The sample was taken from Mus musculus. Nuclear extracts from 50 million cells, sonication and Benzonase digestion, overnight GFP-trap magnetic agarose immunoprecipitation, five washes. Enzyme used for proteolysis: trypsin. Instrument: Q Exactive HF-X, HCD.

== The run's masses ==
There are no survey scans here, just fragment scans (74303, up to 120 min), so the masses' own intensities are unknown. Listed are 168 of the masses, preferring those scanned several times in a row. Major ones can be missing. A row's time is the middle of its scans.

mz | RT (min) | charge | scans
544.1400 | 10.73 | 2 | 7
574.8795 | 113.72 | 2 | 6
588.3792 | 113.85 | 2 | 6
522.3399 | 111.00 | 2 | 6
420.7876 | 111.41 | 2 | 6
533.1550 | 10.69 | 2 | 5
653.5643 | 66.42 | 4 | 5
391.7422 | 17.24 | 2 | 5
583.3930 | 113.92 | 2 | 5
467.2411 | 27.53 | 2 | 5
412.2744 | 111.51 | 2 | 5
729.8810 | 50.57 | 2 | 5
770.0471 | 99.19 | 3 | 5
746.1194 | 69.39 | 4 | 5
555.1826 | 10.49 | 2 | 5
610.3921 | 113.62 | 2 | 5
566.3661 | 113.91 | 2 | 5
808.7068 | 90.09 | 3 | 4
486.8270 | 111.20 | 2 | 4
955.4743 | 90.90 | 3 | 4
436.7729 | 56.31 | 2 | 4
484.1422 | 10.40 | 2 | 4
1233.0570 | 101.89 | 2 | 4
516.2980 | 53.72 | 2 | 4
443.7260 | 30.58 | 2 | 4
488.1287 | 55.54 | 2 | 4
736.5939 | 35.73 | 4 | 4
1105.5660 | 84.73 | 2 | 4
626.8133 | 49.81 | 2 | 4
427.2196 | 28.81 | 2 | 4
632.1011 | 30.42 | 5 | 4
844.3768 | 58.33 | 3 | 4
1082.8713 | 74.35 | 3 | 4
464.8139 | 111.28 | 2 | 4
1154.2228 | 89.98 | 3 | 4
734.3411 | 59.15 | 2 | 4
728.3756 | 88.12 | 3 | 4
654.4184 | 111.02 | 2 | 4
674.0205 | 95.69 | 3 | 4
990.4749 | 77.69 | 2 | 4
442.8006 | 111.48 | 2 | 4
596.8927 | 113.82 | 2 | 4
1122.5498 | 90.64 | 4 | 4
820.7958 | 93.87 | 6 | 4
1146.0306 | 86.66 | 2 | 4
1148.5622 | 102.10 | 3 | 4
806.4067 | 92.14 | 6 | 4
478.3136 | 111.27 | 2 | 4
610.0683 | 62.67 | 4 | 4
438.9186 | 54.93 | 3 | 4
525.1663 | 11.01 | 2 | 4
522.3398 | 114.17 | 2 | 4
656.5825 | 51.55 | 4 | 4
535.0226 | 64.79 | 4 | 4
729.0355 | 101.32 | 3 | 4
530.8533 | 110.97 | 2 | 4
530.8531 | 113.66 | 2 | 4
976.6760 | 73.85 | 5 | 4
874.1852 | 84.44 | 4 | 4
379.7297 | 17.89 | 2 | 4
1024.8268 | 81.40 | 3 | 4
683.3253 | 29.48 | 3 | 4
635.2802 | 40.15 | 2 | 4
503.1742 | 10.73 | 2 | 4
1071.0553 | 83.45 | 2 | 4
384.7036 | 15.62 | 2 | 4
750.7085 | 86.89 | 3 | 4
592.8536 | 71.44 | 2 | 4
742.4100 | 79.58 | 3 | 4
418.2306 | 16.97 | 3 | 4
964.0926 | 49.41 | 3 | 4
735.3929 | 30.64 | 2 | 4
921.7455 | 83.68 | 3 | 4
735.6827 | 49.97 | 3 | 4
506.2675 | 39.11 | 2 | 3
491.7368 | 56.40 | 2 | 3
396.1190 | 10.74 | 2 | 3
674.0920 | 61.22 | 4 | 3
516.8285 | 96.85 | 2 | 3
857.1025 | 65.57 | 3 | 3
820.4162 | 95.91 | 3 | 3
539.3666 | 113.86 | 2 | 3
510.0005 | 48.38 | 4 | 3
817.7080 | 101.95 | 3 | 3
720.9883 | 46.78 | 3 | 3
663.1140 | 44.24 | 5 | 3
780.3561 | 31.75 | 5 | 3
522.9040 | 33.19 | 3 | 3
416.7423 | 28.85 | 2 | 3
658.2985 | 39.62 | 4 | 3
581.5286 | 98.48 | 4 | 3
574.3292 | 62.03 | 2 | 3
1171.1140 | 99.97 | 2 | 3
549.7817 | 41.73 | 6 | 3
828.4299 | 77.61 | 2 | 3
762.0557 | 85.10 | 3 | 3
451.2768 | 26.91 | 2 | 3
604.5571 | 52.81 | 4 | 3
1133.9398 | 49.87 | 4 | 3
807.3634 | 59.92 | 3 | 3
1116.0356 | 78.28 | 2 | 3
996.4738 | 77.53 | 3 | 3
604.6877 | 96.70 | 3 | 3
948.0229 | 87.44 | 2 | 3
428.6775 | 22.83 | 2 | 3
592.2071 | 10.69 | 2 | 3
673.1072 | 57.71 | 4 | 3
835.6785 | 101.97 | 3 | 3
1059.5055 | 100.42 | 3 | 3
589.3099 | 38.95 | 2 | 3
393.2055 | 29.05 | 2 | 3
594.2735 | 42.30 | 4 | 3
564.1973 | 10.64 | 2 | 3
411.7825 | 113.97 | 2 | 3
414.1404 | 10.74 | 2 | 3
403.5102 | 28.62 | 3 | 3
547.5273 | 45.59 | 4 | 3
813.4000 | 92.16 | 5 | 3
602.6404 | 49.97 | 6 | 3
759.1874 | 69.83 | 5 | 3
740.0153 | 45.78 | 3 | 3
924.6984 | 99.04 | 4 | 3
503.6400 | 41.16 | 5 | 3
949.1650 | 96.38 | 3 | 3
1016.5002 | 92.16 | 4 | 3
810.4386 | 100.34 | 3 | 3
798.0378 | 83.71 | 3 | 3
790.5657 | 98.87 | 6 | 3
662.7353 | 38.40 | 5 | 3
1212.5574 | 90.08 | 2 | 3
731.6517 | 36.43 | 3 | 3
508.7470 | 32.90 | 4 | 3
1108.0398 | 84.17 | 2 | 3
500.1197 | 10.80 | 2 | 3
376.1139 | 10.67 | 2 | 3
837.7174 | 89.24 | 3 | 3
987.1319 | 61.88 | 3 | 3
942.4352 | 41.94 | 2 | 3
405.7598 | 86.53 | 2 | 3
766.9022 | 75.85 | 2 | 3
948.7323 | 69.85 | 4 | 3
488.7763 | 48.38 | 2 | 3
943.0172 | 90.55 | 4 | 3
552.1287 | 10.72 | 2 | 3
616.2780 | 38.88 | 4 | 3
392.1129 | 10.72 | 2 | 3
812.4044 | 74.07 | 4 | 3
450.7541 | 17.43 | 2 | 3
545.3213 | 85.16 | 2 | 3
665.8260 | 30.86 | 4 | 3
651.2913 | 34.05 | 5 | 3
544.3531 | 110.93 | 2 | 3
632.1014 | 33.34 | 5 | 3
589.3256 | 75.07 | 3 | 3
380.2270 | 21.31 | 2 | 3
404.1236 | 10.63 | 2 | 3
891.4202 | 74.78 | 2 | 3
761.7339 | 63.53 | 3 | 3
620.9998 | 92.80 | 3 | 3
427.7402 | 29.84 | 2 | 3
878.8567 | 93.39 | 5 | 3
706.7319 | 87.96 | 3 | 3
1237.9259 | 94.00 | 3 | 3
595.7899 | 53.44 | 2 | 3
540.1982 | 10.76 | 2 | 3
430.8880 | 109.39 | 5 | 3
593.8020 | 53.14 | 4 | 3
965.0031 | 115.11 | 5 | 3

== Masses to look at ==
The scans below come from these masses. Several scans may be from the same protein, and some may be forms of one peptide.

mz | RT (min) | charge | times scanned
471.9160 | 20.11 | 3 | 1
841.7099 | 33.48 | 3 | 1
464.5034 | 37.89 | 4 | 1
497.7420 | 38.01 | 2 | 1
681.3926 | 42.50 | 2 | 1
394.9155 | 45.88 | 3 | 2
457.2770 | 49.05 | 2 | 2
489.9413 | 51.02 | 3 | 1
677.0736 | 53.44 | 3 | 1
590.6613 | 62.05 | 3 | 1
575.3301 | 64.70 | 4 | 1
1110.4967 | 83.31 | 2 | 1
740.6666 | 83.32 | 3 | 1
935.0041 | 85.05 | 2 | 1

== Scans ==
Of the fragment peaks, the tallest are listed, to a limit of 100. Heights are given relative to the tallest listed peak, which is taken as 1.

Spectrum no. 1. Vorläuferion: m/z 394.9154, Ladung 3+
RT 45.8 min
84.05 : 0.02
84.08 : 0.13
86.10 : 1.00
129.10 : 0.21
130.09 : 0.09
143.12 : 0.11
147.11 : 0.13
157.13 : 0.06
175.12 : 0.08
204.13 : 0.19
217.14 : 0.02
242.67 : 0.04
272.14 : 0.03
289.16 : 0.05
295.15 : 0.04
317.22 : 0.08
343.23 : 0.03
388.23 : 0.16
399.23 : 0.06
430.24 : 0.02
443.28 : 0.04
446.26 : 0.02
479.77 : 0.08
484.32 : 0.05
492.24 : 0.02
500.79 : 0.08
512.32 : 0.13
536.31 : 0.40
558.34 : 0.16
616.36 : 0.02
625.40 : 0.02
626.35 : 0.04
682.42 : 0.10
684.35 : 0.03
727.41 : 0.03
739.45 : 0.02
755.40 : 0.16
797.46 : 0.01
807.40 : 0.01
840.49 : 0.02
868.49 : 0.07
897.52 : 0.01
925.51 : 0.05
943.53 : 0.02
What it could be: {"LRELIGIVNR": 0.99}
From: DNA repair and recombination protein RAD54-like (Rad54l, P70270)
Matched peaks:
84.05  E-H2O immonium
86.10  L/I immonium
175.12  y1
272.14  y2-NH3
289.16  y2
388.23  y3
399.23  b3
484.32  a4
512.32  b4
558.34  y5
625.40  b5
682.42  b6

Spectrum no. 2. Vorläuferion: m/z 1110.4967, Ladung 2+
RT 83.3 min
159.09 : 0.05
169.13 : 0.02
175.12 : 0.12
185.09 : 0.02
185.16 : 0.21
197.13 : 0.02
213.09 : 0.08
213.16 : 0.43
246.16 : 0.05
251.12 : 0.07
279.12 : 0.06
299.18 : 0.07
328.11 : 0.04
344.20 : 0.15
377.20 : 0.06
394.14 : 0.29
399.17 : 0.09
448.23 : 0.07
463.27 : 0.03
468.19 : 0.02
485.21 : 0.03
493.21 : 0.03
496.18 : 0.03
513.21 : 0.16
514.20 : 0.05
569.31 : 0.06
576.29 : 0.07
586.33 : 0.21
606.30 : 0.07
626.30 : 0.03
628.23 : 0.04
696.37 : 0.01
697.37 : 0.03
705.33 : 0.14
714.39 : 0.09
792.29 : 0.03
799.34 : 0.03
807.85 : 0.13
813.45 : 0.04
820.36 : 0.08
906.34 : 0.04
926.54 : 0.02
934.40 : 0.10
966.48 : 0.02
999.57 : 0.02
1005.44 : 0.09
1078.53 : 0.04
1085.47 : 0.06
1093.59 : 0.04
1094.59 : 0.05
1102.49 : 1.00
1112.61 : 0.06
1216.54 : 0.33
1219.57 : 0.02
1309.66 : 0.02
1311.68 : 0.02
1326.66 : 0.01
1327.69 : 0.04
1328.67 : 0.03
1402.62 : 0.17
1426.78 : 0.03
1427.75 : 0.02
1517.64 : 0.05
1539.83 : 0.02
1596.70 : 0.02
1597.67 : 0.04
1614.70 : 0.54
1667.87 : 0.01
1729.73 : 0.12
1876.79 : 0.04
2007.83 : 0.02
What it could be: {"LVMFDPDWNPANDEQAMAR": 0.99}
From: DNA repair and recombination protein RAD54-like (Rad54l, P70270)
Matched peaks:
159.09  W immonium
175.12  y1
185.09  internal DP-CO
185.16  a2
213.09  internal DP
213.16  b2
246.16  y2
251.12  internal MF-CO
279.12  internal MF
328.11  internal DPD
344.20  b3
377.20  y3
394.14  internal MFD
399.17  internal PDW
448.23  y4
493.21  internal VMFD
513.21  internal PDWN
576.29  y5
705.33  y6
799.34  y14-NH3^2
807.85  y14^2
820.36  y7
934.40  y8
1005.44  y9
1085.47  y10-NH3
1102.49  y10
1216.54  y11
1402.62  y12
1517.64  y13
1597.67  y14-NH3
1614.70  y14
1729.73  y15
1876.79  y16
2007.83  y17

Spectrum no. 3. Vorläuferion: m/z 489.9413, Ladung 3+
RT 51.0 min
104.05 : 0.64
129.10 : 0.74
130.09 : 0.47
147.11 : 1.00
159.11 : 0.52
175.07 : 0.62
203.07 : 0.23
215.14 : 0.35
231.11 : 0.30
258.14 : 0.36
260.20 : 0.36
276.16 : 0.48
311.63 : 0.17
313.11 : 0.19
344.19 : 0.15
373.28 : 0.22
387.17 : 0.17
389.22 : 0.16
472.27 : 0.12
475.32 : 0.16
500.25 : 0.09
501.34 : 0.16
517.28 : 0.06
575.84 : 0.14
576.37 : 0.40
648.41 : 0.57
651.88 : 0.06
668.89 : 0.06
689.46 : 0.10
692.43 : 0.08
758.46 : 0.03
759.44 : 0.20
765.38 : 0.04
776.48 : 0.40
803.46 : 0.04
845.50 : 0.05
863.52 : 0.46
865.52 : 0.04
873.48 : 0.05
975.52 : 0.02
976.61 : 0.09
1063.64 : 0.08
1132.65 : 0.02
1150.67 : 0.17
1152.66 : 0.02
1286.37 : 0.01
What it could be: {"MSVSSLSSITSLKK": 0.99}
From: DNA repair and recombination protein RAD54-like (Rad54l, P70270)
Matched peaks:
104.05  M immonium
129.10  y1-H2O
130.09  y1-NH3
147.11  y1
175.07  internal SS
215.14  internal IT
475.32  y4
575.84  y11^2
576.37  y5
668.89  y13^2
689.46  y6
863.52  y8
976.61  y9
1063.64  y10
1132.65  y11-H2O
1150.67  y11

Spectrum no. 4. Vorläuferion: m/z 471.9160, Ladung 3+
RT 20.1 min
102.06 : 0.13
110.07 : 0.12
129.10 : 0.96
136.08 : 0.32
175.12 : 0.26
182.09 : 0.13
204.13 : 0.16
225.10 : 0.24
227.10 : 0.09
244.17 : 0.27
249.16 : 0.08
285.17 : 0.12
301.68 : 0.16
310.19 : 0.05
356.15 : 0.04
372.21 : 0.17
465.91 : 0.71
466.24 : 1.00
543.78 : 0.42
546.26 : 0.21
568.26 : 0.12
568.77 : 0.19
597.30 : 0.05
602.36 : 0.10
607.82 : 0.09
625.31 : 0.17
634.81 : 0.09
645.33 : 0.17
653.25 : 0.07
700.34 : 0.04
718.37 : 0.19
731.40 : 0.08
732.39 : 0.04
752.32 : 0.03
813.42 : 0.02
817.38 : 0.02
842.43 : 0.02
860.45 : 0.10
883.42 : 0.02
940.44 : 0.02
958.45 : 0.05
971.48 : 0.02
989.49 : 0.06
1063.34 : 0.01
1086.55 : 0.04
What it could be: {"QAKPEEELREGK": 0.99}
From: DNA repair and recombination protein RAD54-like (Rad54l, P70270)
Matched peaks:
102.06  E immonium
129.10  y1-H2O
182.09  b2-H2O
204.13  y2
227.10  internal PE
301.68  y5^2
310.19  b3-H2O
356.15  internal PEE
465.91  precursor-H2O^3
466.24  precursor-NH3^3
543.78  y9^2
597.30  b10-NH3^2
602.36  y5
607.82  y10^2
625.31  b11-H2O^2
731.40  y6
842.43  y7-H2O
860.45  y7
971.48  y8-H2O
989.49  y8
1086.55  y9

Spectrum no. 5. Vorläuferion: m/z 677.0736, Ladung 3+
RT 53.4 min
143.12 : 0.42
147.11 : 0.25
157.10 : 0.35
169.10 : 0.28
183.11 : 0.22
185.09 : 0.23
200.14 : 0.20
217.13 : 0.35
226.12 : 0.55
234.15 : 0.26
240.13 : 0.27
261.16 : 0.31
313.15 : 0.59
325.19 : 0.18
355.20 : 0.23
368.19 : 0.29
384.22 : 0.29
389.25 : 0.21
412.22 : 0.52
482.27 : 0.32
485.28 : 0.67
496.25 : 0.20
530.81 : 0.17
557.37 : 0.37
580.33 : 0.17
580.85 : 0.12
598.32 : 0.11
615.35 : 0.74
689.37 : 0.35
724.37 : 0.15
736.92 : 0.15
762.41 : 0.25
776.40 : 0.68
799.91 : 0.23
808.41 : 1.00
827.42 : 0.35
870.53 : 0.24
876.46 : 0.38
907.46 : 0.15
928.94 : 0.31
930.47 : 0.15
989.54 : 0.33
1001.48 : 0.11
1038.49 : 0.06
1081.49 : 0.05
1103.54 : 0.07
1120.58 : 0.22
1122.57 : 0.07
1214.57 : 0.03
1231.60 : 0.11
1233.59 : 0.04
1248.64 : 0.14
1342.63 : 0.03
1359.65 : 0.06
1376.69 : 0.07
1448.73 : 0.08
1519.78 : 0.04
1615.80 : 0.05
What it could be: {"LDKEKLPVHVVVDPILSK": 0.90}
From: DNA repair and recombination protein RAD54-like (Rad54l, P70270)
Matched peaks:
147.11  y1
234.15  y2
530.81  b9^2
557.37  y5
736.92  b13^2
870.53  y8

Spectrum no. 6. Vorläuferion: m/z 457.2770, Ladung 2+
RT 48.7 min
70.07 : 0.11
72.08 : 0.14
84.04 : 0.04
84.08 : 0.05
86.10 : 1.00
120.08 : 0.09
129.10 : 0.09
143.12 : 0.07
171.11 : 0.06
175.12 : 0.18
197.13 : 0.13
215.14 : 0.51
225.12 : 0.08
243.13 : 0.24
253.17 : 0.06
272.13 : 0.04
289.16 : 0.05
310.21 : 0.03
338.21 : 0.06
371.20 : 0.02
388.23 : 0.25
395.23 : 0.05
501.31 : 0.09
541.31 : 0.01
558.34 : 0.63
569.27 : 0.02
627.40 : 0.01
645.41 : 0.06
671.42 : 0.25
Compared with scan 1, this peptide measures about 269.18 Da lighter. Shared peaks include that scan's y1, y2, y3 and y5. Moved by the same mass: that scan's b4 to 243.13 (b2 here).
What it could be: {"ELIGIVNR": 0.99}
From: DNA repair and recombination protein RAD54-like (Rad54l, P70270)
Matched peaks:
72.08  V immonium
84.04  E-H2O immonium
86.10  L/I immonium
143.12  internal IG-CO
171.11  internal IG
175.12  y1
215.14  a2
225.12  b2-H2O
243.13  b2
272.13  y2-NH3
289.16  y2
338.21  b3-H2O
371.20  y3-NH3
388.23  y3
395.23  b4-H2O
501.31  y4
541.31  y5-NH3
558.34  y5
671.42  y6

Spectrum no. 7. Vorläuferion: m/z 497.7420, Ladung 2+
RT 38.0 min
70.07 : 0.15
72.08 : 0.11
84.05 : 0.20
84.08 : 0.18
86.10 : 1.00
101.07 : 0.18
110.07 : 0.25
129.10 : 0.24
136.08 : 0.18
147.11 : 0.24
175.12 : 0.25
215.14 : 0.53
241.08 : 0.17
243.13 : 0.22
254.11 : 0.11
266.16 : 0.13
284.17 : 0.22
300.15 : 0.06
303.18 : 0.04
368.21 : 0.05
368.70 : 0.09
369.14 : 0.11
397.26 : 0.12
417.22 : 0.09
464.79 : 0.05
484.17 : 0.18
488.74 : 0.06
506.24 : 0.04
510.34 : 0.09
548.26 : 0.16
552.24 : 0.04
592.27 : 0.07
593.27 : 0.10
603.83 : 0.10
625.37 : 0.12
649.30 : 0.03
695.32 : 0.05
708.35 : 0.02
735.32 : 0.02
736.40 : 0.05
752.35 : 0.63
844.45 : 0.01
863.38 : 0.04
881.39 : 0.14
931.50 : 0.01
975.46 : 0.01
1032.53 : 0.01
What it could be: {"LEGFMNQR": 0.99}
From: DNA repair and recombination protein RAD54-like (Rad54l, P70270)
Matched peaks:
84.05  E-H2O immonium
86.10  L/I immonium
101.07  Q immonium
175.12  y1
215.14  a2
243.13  b2
300.15  b3
303.18  y2
417.22  y3
488.74  precursor-H2O^2
548.26  y4
695.32  y5
735.32  y6-NH3
752.35  y6
863.38  y7-H2O
881.39  y7

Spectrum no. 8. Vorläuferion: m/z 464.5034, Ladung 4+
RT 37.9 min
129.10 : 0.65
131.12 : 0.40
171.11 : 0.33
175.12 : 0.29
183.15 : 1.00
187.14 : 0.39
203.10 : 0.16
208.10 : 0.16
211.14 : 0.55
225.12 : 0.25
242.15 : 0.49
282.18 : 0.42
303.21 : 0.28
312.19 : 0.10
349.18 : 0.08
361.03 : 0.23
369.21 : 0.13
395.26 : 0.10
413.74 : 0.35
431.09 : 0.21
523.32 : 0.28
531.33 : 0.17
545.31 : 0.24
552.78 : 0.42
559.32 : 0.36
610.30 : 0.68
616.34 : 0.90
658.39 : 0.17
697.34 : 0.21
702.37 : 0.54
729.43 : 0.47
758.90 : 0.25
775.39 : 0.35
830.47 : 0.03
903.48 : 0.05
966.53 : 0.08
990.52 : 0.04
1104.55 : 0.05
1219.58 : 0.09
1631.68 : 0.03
What it could be: {"IQPLAIDGGSKDEIDRK": 0.99}
From: DNA repair and recombination protein RAD54-like (Rad54l, P70270)
Matched peaks:
129.10  y1-H2O
225.12  b2-NH3
242.15  b2
282.18  internal PLA
303.21  y2
395.26  internal PLAI
523.32  b5
531.33  y4
552.78  y10^2
610.30  y11^2
702.37  y13^2
758.90  y14^2
775.39  y6
903.48  y7
990.52  y8
1104.55  y10
1219.58  y11

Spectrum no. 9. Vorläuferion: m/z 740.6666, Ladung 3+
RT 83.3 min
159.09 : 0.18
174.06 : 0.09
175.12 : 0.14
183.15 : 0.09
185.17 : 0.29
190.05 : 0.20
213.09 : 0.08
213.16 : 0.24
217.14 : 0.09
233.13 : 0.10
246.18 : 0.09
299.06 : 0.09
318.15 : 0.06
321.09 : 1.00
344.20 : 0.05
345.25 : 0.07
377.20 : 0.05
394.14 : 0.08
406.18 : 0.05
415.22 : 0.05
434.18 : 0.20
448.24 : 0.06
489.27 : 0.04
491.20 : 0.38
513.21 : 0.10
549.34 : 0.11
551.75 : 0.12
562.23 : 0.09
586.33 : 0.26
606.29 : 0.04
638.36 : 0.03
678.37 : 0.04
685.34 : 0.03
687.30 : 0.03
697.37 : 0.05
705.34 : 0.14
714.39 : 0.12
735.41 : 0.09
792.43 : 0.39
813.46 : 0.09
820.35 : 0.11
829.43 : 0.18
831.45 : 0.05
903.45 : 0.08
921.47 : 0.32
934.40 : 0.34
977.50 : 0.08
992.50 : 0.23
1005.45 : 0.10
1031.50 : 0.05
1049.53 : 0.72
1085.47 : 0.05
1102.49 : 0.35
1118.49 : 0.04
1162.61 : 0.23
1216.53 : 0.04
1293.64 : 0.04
Same neutral mass as scan 2, in a different charge state and at about the same time. Recurring here: scan 2's y3, y4, y6, y7, y8, y9, y10 and y11.
What it could be: {"LVMFDPDWNPANDEQAMAR": 0.99}
From: DNA repair and recombination protein RAD54-like (Rad54l, P70270)
Matched peaks:
159.09  W immonium
175.12  y1
185.17  a2
213.16  b2
344.20  b3
377.20  y3
394.14  internal MFD
448.24  y4
491.20  internal MFDP
513.21  internal PDWN
551.75  y10^2
606.29  b5
685.34  b6-H2O
705.34  y6
820.35  y7
934.40  y8
1005.45  y9
1085.47  y10-NH3
1102.49  y10
1118.49  b9
1216.53  y11

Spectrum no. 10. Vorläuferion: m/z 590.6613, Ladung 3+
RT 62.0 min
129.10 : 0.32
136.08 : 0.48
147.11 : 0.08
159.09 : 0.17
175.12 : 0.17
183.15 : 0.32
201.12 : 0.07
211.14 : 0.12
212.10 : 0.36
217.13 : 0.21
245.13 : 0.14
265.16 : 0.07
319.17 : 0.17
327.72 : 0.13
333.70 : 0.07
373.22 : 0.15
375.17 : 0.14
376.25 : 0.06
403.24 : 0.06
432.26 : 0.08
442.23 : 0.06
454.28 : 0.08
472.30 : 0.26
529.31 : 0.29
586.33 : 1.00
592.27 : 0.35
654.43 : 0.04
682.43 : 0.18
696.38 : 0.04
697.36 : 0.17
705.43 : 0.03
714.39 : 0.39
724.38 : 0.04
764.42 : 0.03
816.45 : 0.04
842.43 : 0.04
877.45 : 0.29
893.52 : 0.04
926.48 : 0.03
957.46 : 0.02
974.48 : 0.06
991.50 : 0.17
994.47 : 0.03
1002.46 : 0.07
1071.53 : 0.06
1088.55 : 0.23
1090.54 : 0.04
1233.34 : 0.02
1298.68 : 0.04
What it could be: {"PFKVPIPNYQGPLGSR": 0.99}
From: DNA repair and recombination protein RAD54-like (Rad54l, P70270)
Matched peaks:
136.08  Y immonium
175.12  y1
183.15  internal PI-CO
211.14  internal PI
212.10  internal PN
217.13  a2
245.13  b2
265.16  y5^2
319.17  y3
373.22  b3
375.17  internal PNY
432.26  y4
454.28  b4-H2O
472.30  b4
529.31  y5
586.33  y6
654.43  a6
682.43  b6
696.38  y7-H2O
697.36  y7-NH3
714.39  y7
877.45  y8
893.52  b8
974.48  y9-NH3
991.50  y9
1071.53  y10-NH3
1088.55  y10
1298.68  y12

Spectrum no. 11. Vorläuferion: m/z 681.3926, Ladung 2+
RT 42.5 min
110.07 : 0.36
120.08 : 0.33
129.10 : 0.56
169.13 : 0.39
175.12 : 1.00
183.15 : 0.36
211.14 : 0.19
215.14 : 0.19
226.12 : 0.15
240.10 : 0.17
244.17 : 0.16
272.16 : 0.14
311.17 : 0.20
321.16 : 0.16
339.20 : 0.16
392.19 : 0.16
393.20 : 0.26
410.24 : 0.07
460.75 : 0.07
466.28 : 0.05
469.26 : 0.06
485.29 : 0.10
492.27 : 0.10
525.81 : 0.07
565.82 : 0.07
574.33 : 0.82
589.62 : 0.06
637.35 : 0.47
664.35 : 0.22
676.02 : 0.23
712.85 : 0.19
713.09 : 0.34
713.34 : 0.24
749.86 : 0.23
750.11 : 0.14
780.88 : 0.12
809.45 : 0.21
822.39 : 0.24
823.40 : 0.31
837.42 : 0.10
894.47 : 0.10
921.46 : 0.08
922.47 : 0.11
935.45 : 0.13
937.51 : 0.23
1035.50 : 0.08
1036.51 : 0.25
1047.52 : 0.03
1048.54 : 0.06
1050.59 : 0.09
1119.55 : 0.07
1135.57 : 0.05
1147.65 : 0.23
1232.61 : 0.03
What it could be: {"LTPLQTELYKR": 0.99}
From: DNA repair and recombination protein RAD54-like (Rad54l, P70270)
Matched peaks:
175.12  y1
215.14  b2
339.20  internal PLQ
460.75  y7-NH3^2
466.28  y3
469.26  y7^2
525.81  y8^2
565.82  y9-NH3^2
574.33  y9^2
637.35  b6-NH3
809.45  y6
937.51  y7
1050.59  y8
1147.65  y9

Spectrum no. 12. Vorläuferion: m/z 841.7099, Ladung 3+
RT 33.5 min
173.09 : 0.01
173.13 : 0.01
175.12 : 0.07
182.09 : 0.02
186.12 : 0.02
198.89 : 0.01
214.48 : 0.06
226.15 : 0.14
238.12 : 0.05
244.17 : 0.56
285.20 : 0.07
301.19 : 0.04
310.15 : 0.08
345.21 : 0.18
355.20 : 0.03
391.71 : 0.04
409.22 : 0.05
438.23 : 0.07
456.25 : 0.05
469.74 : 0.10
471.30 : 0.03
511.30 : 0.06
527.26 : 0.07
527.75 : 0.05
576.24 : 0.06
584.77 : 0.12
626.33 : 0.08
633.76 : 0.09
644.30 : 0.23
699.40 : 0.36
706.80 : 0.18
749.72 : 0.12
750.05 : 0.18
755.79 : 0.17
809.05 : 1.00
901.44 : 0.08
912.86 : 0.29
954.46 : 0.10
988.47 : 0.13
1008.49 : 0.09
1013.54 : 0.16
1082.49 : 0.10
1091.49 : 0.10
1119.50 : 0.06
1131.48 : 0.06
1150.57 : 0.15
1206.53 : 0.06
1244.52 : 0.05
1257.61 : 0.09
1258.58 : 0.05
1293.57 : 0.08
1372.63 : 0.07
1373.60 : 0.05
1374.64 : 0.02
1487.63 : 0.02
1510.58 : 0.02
What it could be: {"RKPEDRS[+79.9663]SDDEDWQPGTVTPK": 0.55, "RKPEDRSS[+79.9663]DDEDWQPGTVTPK": 0.40}
The peaks do not settle the modification site.
From: DNA repair and recombination protein RAD54-like (Rad54l, P70270)
Matched peaks for the leading candidate:
226.15  y2-H2O
244.17  y2
285.20  b2
345.21  y3
355.20  internal KPE
391.71  b6^2
456.25  internal PGTVT
469.74  b8-H3PO4^2
511.30  b4
527.26  b9-H3PO4^2
576.24  b9^2
584.77  b10-H3PO4^2
626.33  b5
633.76  b10^2
699.40  y7
706.80  b12-H3PO4^2
755.79  b12^2
809.05  precursor-H3PO4^3
912.86  b14^2
1013.54  y9
1091.49  b19-H3PO4^2
1131.48  b19-H2O^2
1257.61  y11
1372.63  y12
1510.58  b12

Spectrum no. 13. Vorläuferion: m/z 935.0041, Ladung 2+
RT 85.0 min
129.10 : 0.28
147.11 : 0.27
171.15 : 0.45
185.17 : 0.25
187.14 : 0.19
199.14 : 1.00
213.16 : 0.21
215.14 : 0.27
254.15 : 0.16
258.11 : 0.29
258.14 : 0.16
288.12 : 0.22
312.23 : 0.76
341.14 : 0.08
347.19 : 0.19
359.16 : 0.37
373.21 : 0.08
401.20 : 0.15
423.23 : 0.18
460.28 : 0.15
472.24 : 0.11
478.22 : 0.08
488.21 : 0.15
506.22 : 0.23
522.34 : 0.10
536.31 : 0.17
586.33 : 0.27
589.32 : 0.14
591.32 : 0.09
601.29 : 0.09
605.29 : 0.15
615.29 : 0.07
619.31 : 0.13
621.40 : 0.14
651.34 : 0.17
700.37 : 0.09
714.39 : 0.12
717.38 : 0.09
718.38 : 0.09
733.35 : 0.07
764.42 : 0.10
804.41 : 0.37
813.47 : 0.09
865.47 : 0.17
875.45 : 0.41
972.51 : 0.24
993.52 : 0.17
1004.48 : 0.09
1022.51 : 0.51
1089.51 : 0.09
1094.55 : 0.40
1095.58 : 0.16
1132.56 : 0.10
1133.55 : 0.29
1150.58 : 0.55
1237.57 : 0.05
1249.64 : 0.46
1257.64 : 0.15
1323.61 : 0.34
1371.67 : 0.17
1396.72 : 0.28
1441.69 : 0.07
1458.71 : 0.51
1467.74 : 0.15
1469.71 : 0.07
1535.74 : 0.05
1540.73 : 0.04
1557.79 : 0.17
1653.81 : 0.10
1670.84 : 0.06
What it could be: {"VVLVSNYTQTLDLFEK": 0.99}
From: DNA repair and recombination protein RAD54-like (Rad54l, P70270)
Matched peaks:
129.10  y1-H2O
147.11  y1
171.15  a2
199.14  b2
258.14  y2-H2O
312.23  b3
423.23  y3
536.31  y4
651.34  y5
764.42  y6
865.47  y7
993.52  y8
1257.64  y10
1371.67  y11
1441.69  y12-NH3
1458.71  y12
1540.73  y13-NH3
1557.79  y13
1653.81  y14-NH3
1670.84  y14
Probable co-eluting peptide: ITGEAFVQFASQELAEK, 2+, precursor 934.48. Ions: b2 215.14, y3 347.19, b4 401.20, y4 460.28, b5 472.24, y5 589.32, b6 619.31, y6 717.38, b7 718.38, y7 804.41, y8 875.45, y9 1022.51, y10 1150.58, y11 1249.64, y12 1396.72, y13 1467.74

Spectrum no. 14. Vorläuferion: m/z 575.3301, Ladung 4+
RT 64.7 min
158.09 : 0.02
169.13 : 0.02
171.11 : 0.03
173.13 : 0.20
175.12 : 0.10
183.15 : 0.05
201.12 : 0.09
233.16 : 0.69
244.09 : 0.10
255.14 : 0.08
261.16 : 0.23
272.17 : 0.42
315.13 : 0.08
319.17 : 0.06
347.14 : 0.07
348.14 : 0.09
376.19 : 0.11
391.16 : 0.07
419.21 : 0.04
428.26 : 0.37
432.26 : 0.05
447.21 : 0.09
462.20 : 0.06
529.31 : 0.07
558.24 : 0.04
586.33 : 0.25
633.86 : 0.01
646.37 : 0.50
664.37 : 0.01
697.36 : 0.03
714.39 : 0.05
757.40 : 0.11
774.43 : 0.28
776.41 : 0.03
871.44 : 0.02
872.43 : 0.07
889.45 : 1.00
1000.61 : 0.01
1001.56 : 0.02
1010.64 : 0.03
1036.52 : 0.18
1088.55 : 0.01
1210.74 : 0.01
Relative to scan 10, the neutral mass is about 528.33 Da heavier. Shared peaks include that scan's y1, y3, y4, y5, y6, y7 and y10. Moved by the same mass: scan 10's b4 to 1000.61 (b9 here), b6 to 1210.74 (b11 here).
What it could be: {"SILSKPFKVPIPNYQGPLGSR": 0.90}
From: DNA repair and recombination protein RAD54-like (Rad54l, P70270)
Matched peaks:
158.09  y1-NH3
173.13  a2
175.12  y1
201.12  b2
319.17  y3
432.26  y4
529.31  y5
586.33  y6
697.36  y7-NH3
714.39  y7
1000.61  b9
1088.55  y10
1210.74  b11
Probable co-eluting peptide: LFDQAFGVPR, 2+, precursor 575.31. Ions: b2 261.16, y2 272.17, b3 376.19, y4 428.26, y6 646.37, y7 774.43, y8 889.45, y9 1036.52

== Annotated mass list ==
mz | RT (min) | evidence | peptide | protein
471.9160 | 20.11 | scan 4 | QAKPEEELREGK | Rad54l
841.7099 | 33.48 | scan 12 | RKPEDRS[+79.9663]SDDEDWQPGTVTPK (site uncertain) | Rad54l
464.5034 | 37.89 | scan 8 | IQPLAIDGGSKDEIDRK | Rad54l
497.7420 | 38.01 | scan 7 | LEGFMNQR | Rad54l
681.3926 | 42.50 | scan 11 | LTPLQTELYKR | Rad54l
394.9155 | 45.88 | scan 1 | LRELIGIVNR | Rad54l
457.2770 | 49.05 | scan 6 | ELIGIVNR | Rad54l
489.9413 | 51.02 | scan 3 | MSVSSLSSITSLKK | Rad54l
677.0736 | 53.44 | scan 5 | LDKEKLPVHVVVDPILSK | Rad54l
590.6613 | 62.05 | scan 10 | PFKVPIPNYQGPLGSR | Rad54l
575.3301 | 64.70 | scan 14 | SILSKPFKVPIPNYQGPLGSR | Rad54l
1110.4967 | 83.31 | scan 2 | LVMFDPDWNPANDEQAMAR | Rad54l
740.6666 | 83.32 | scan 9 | LVMFDPDWNPANDEQAMAR | Rad54l
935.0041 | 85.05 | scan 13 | VVLVSNYTQTLDLFEK | Rad54l

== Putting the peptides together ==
- Scans 1, 2, 3, 4, 5, 6, 7, 8, 9, 10, 11, 12, 13 and 14: 13 peptides of DNA repair and recombination protein RAD54-like (Rad54l, P70270). These scans cover residues 13-33, 76-96, 134-151, 238-262, 381-390, 416-426, 430-455, 516-531 and 588-606 of its 747 residues.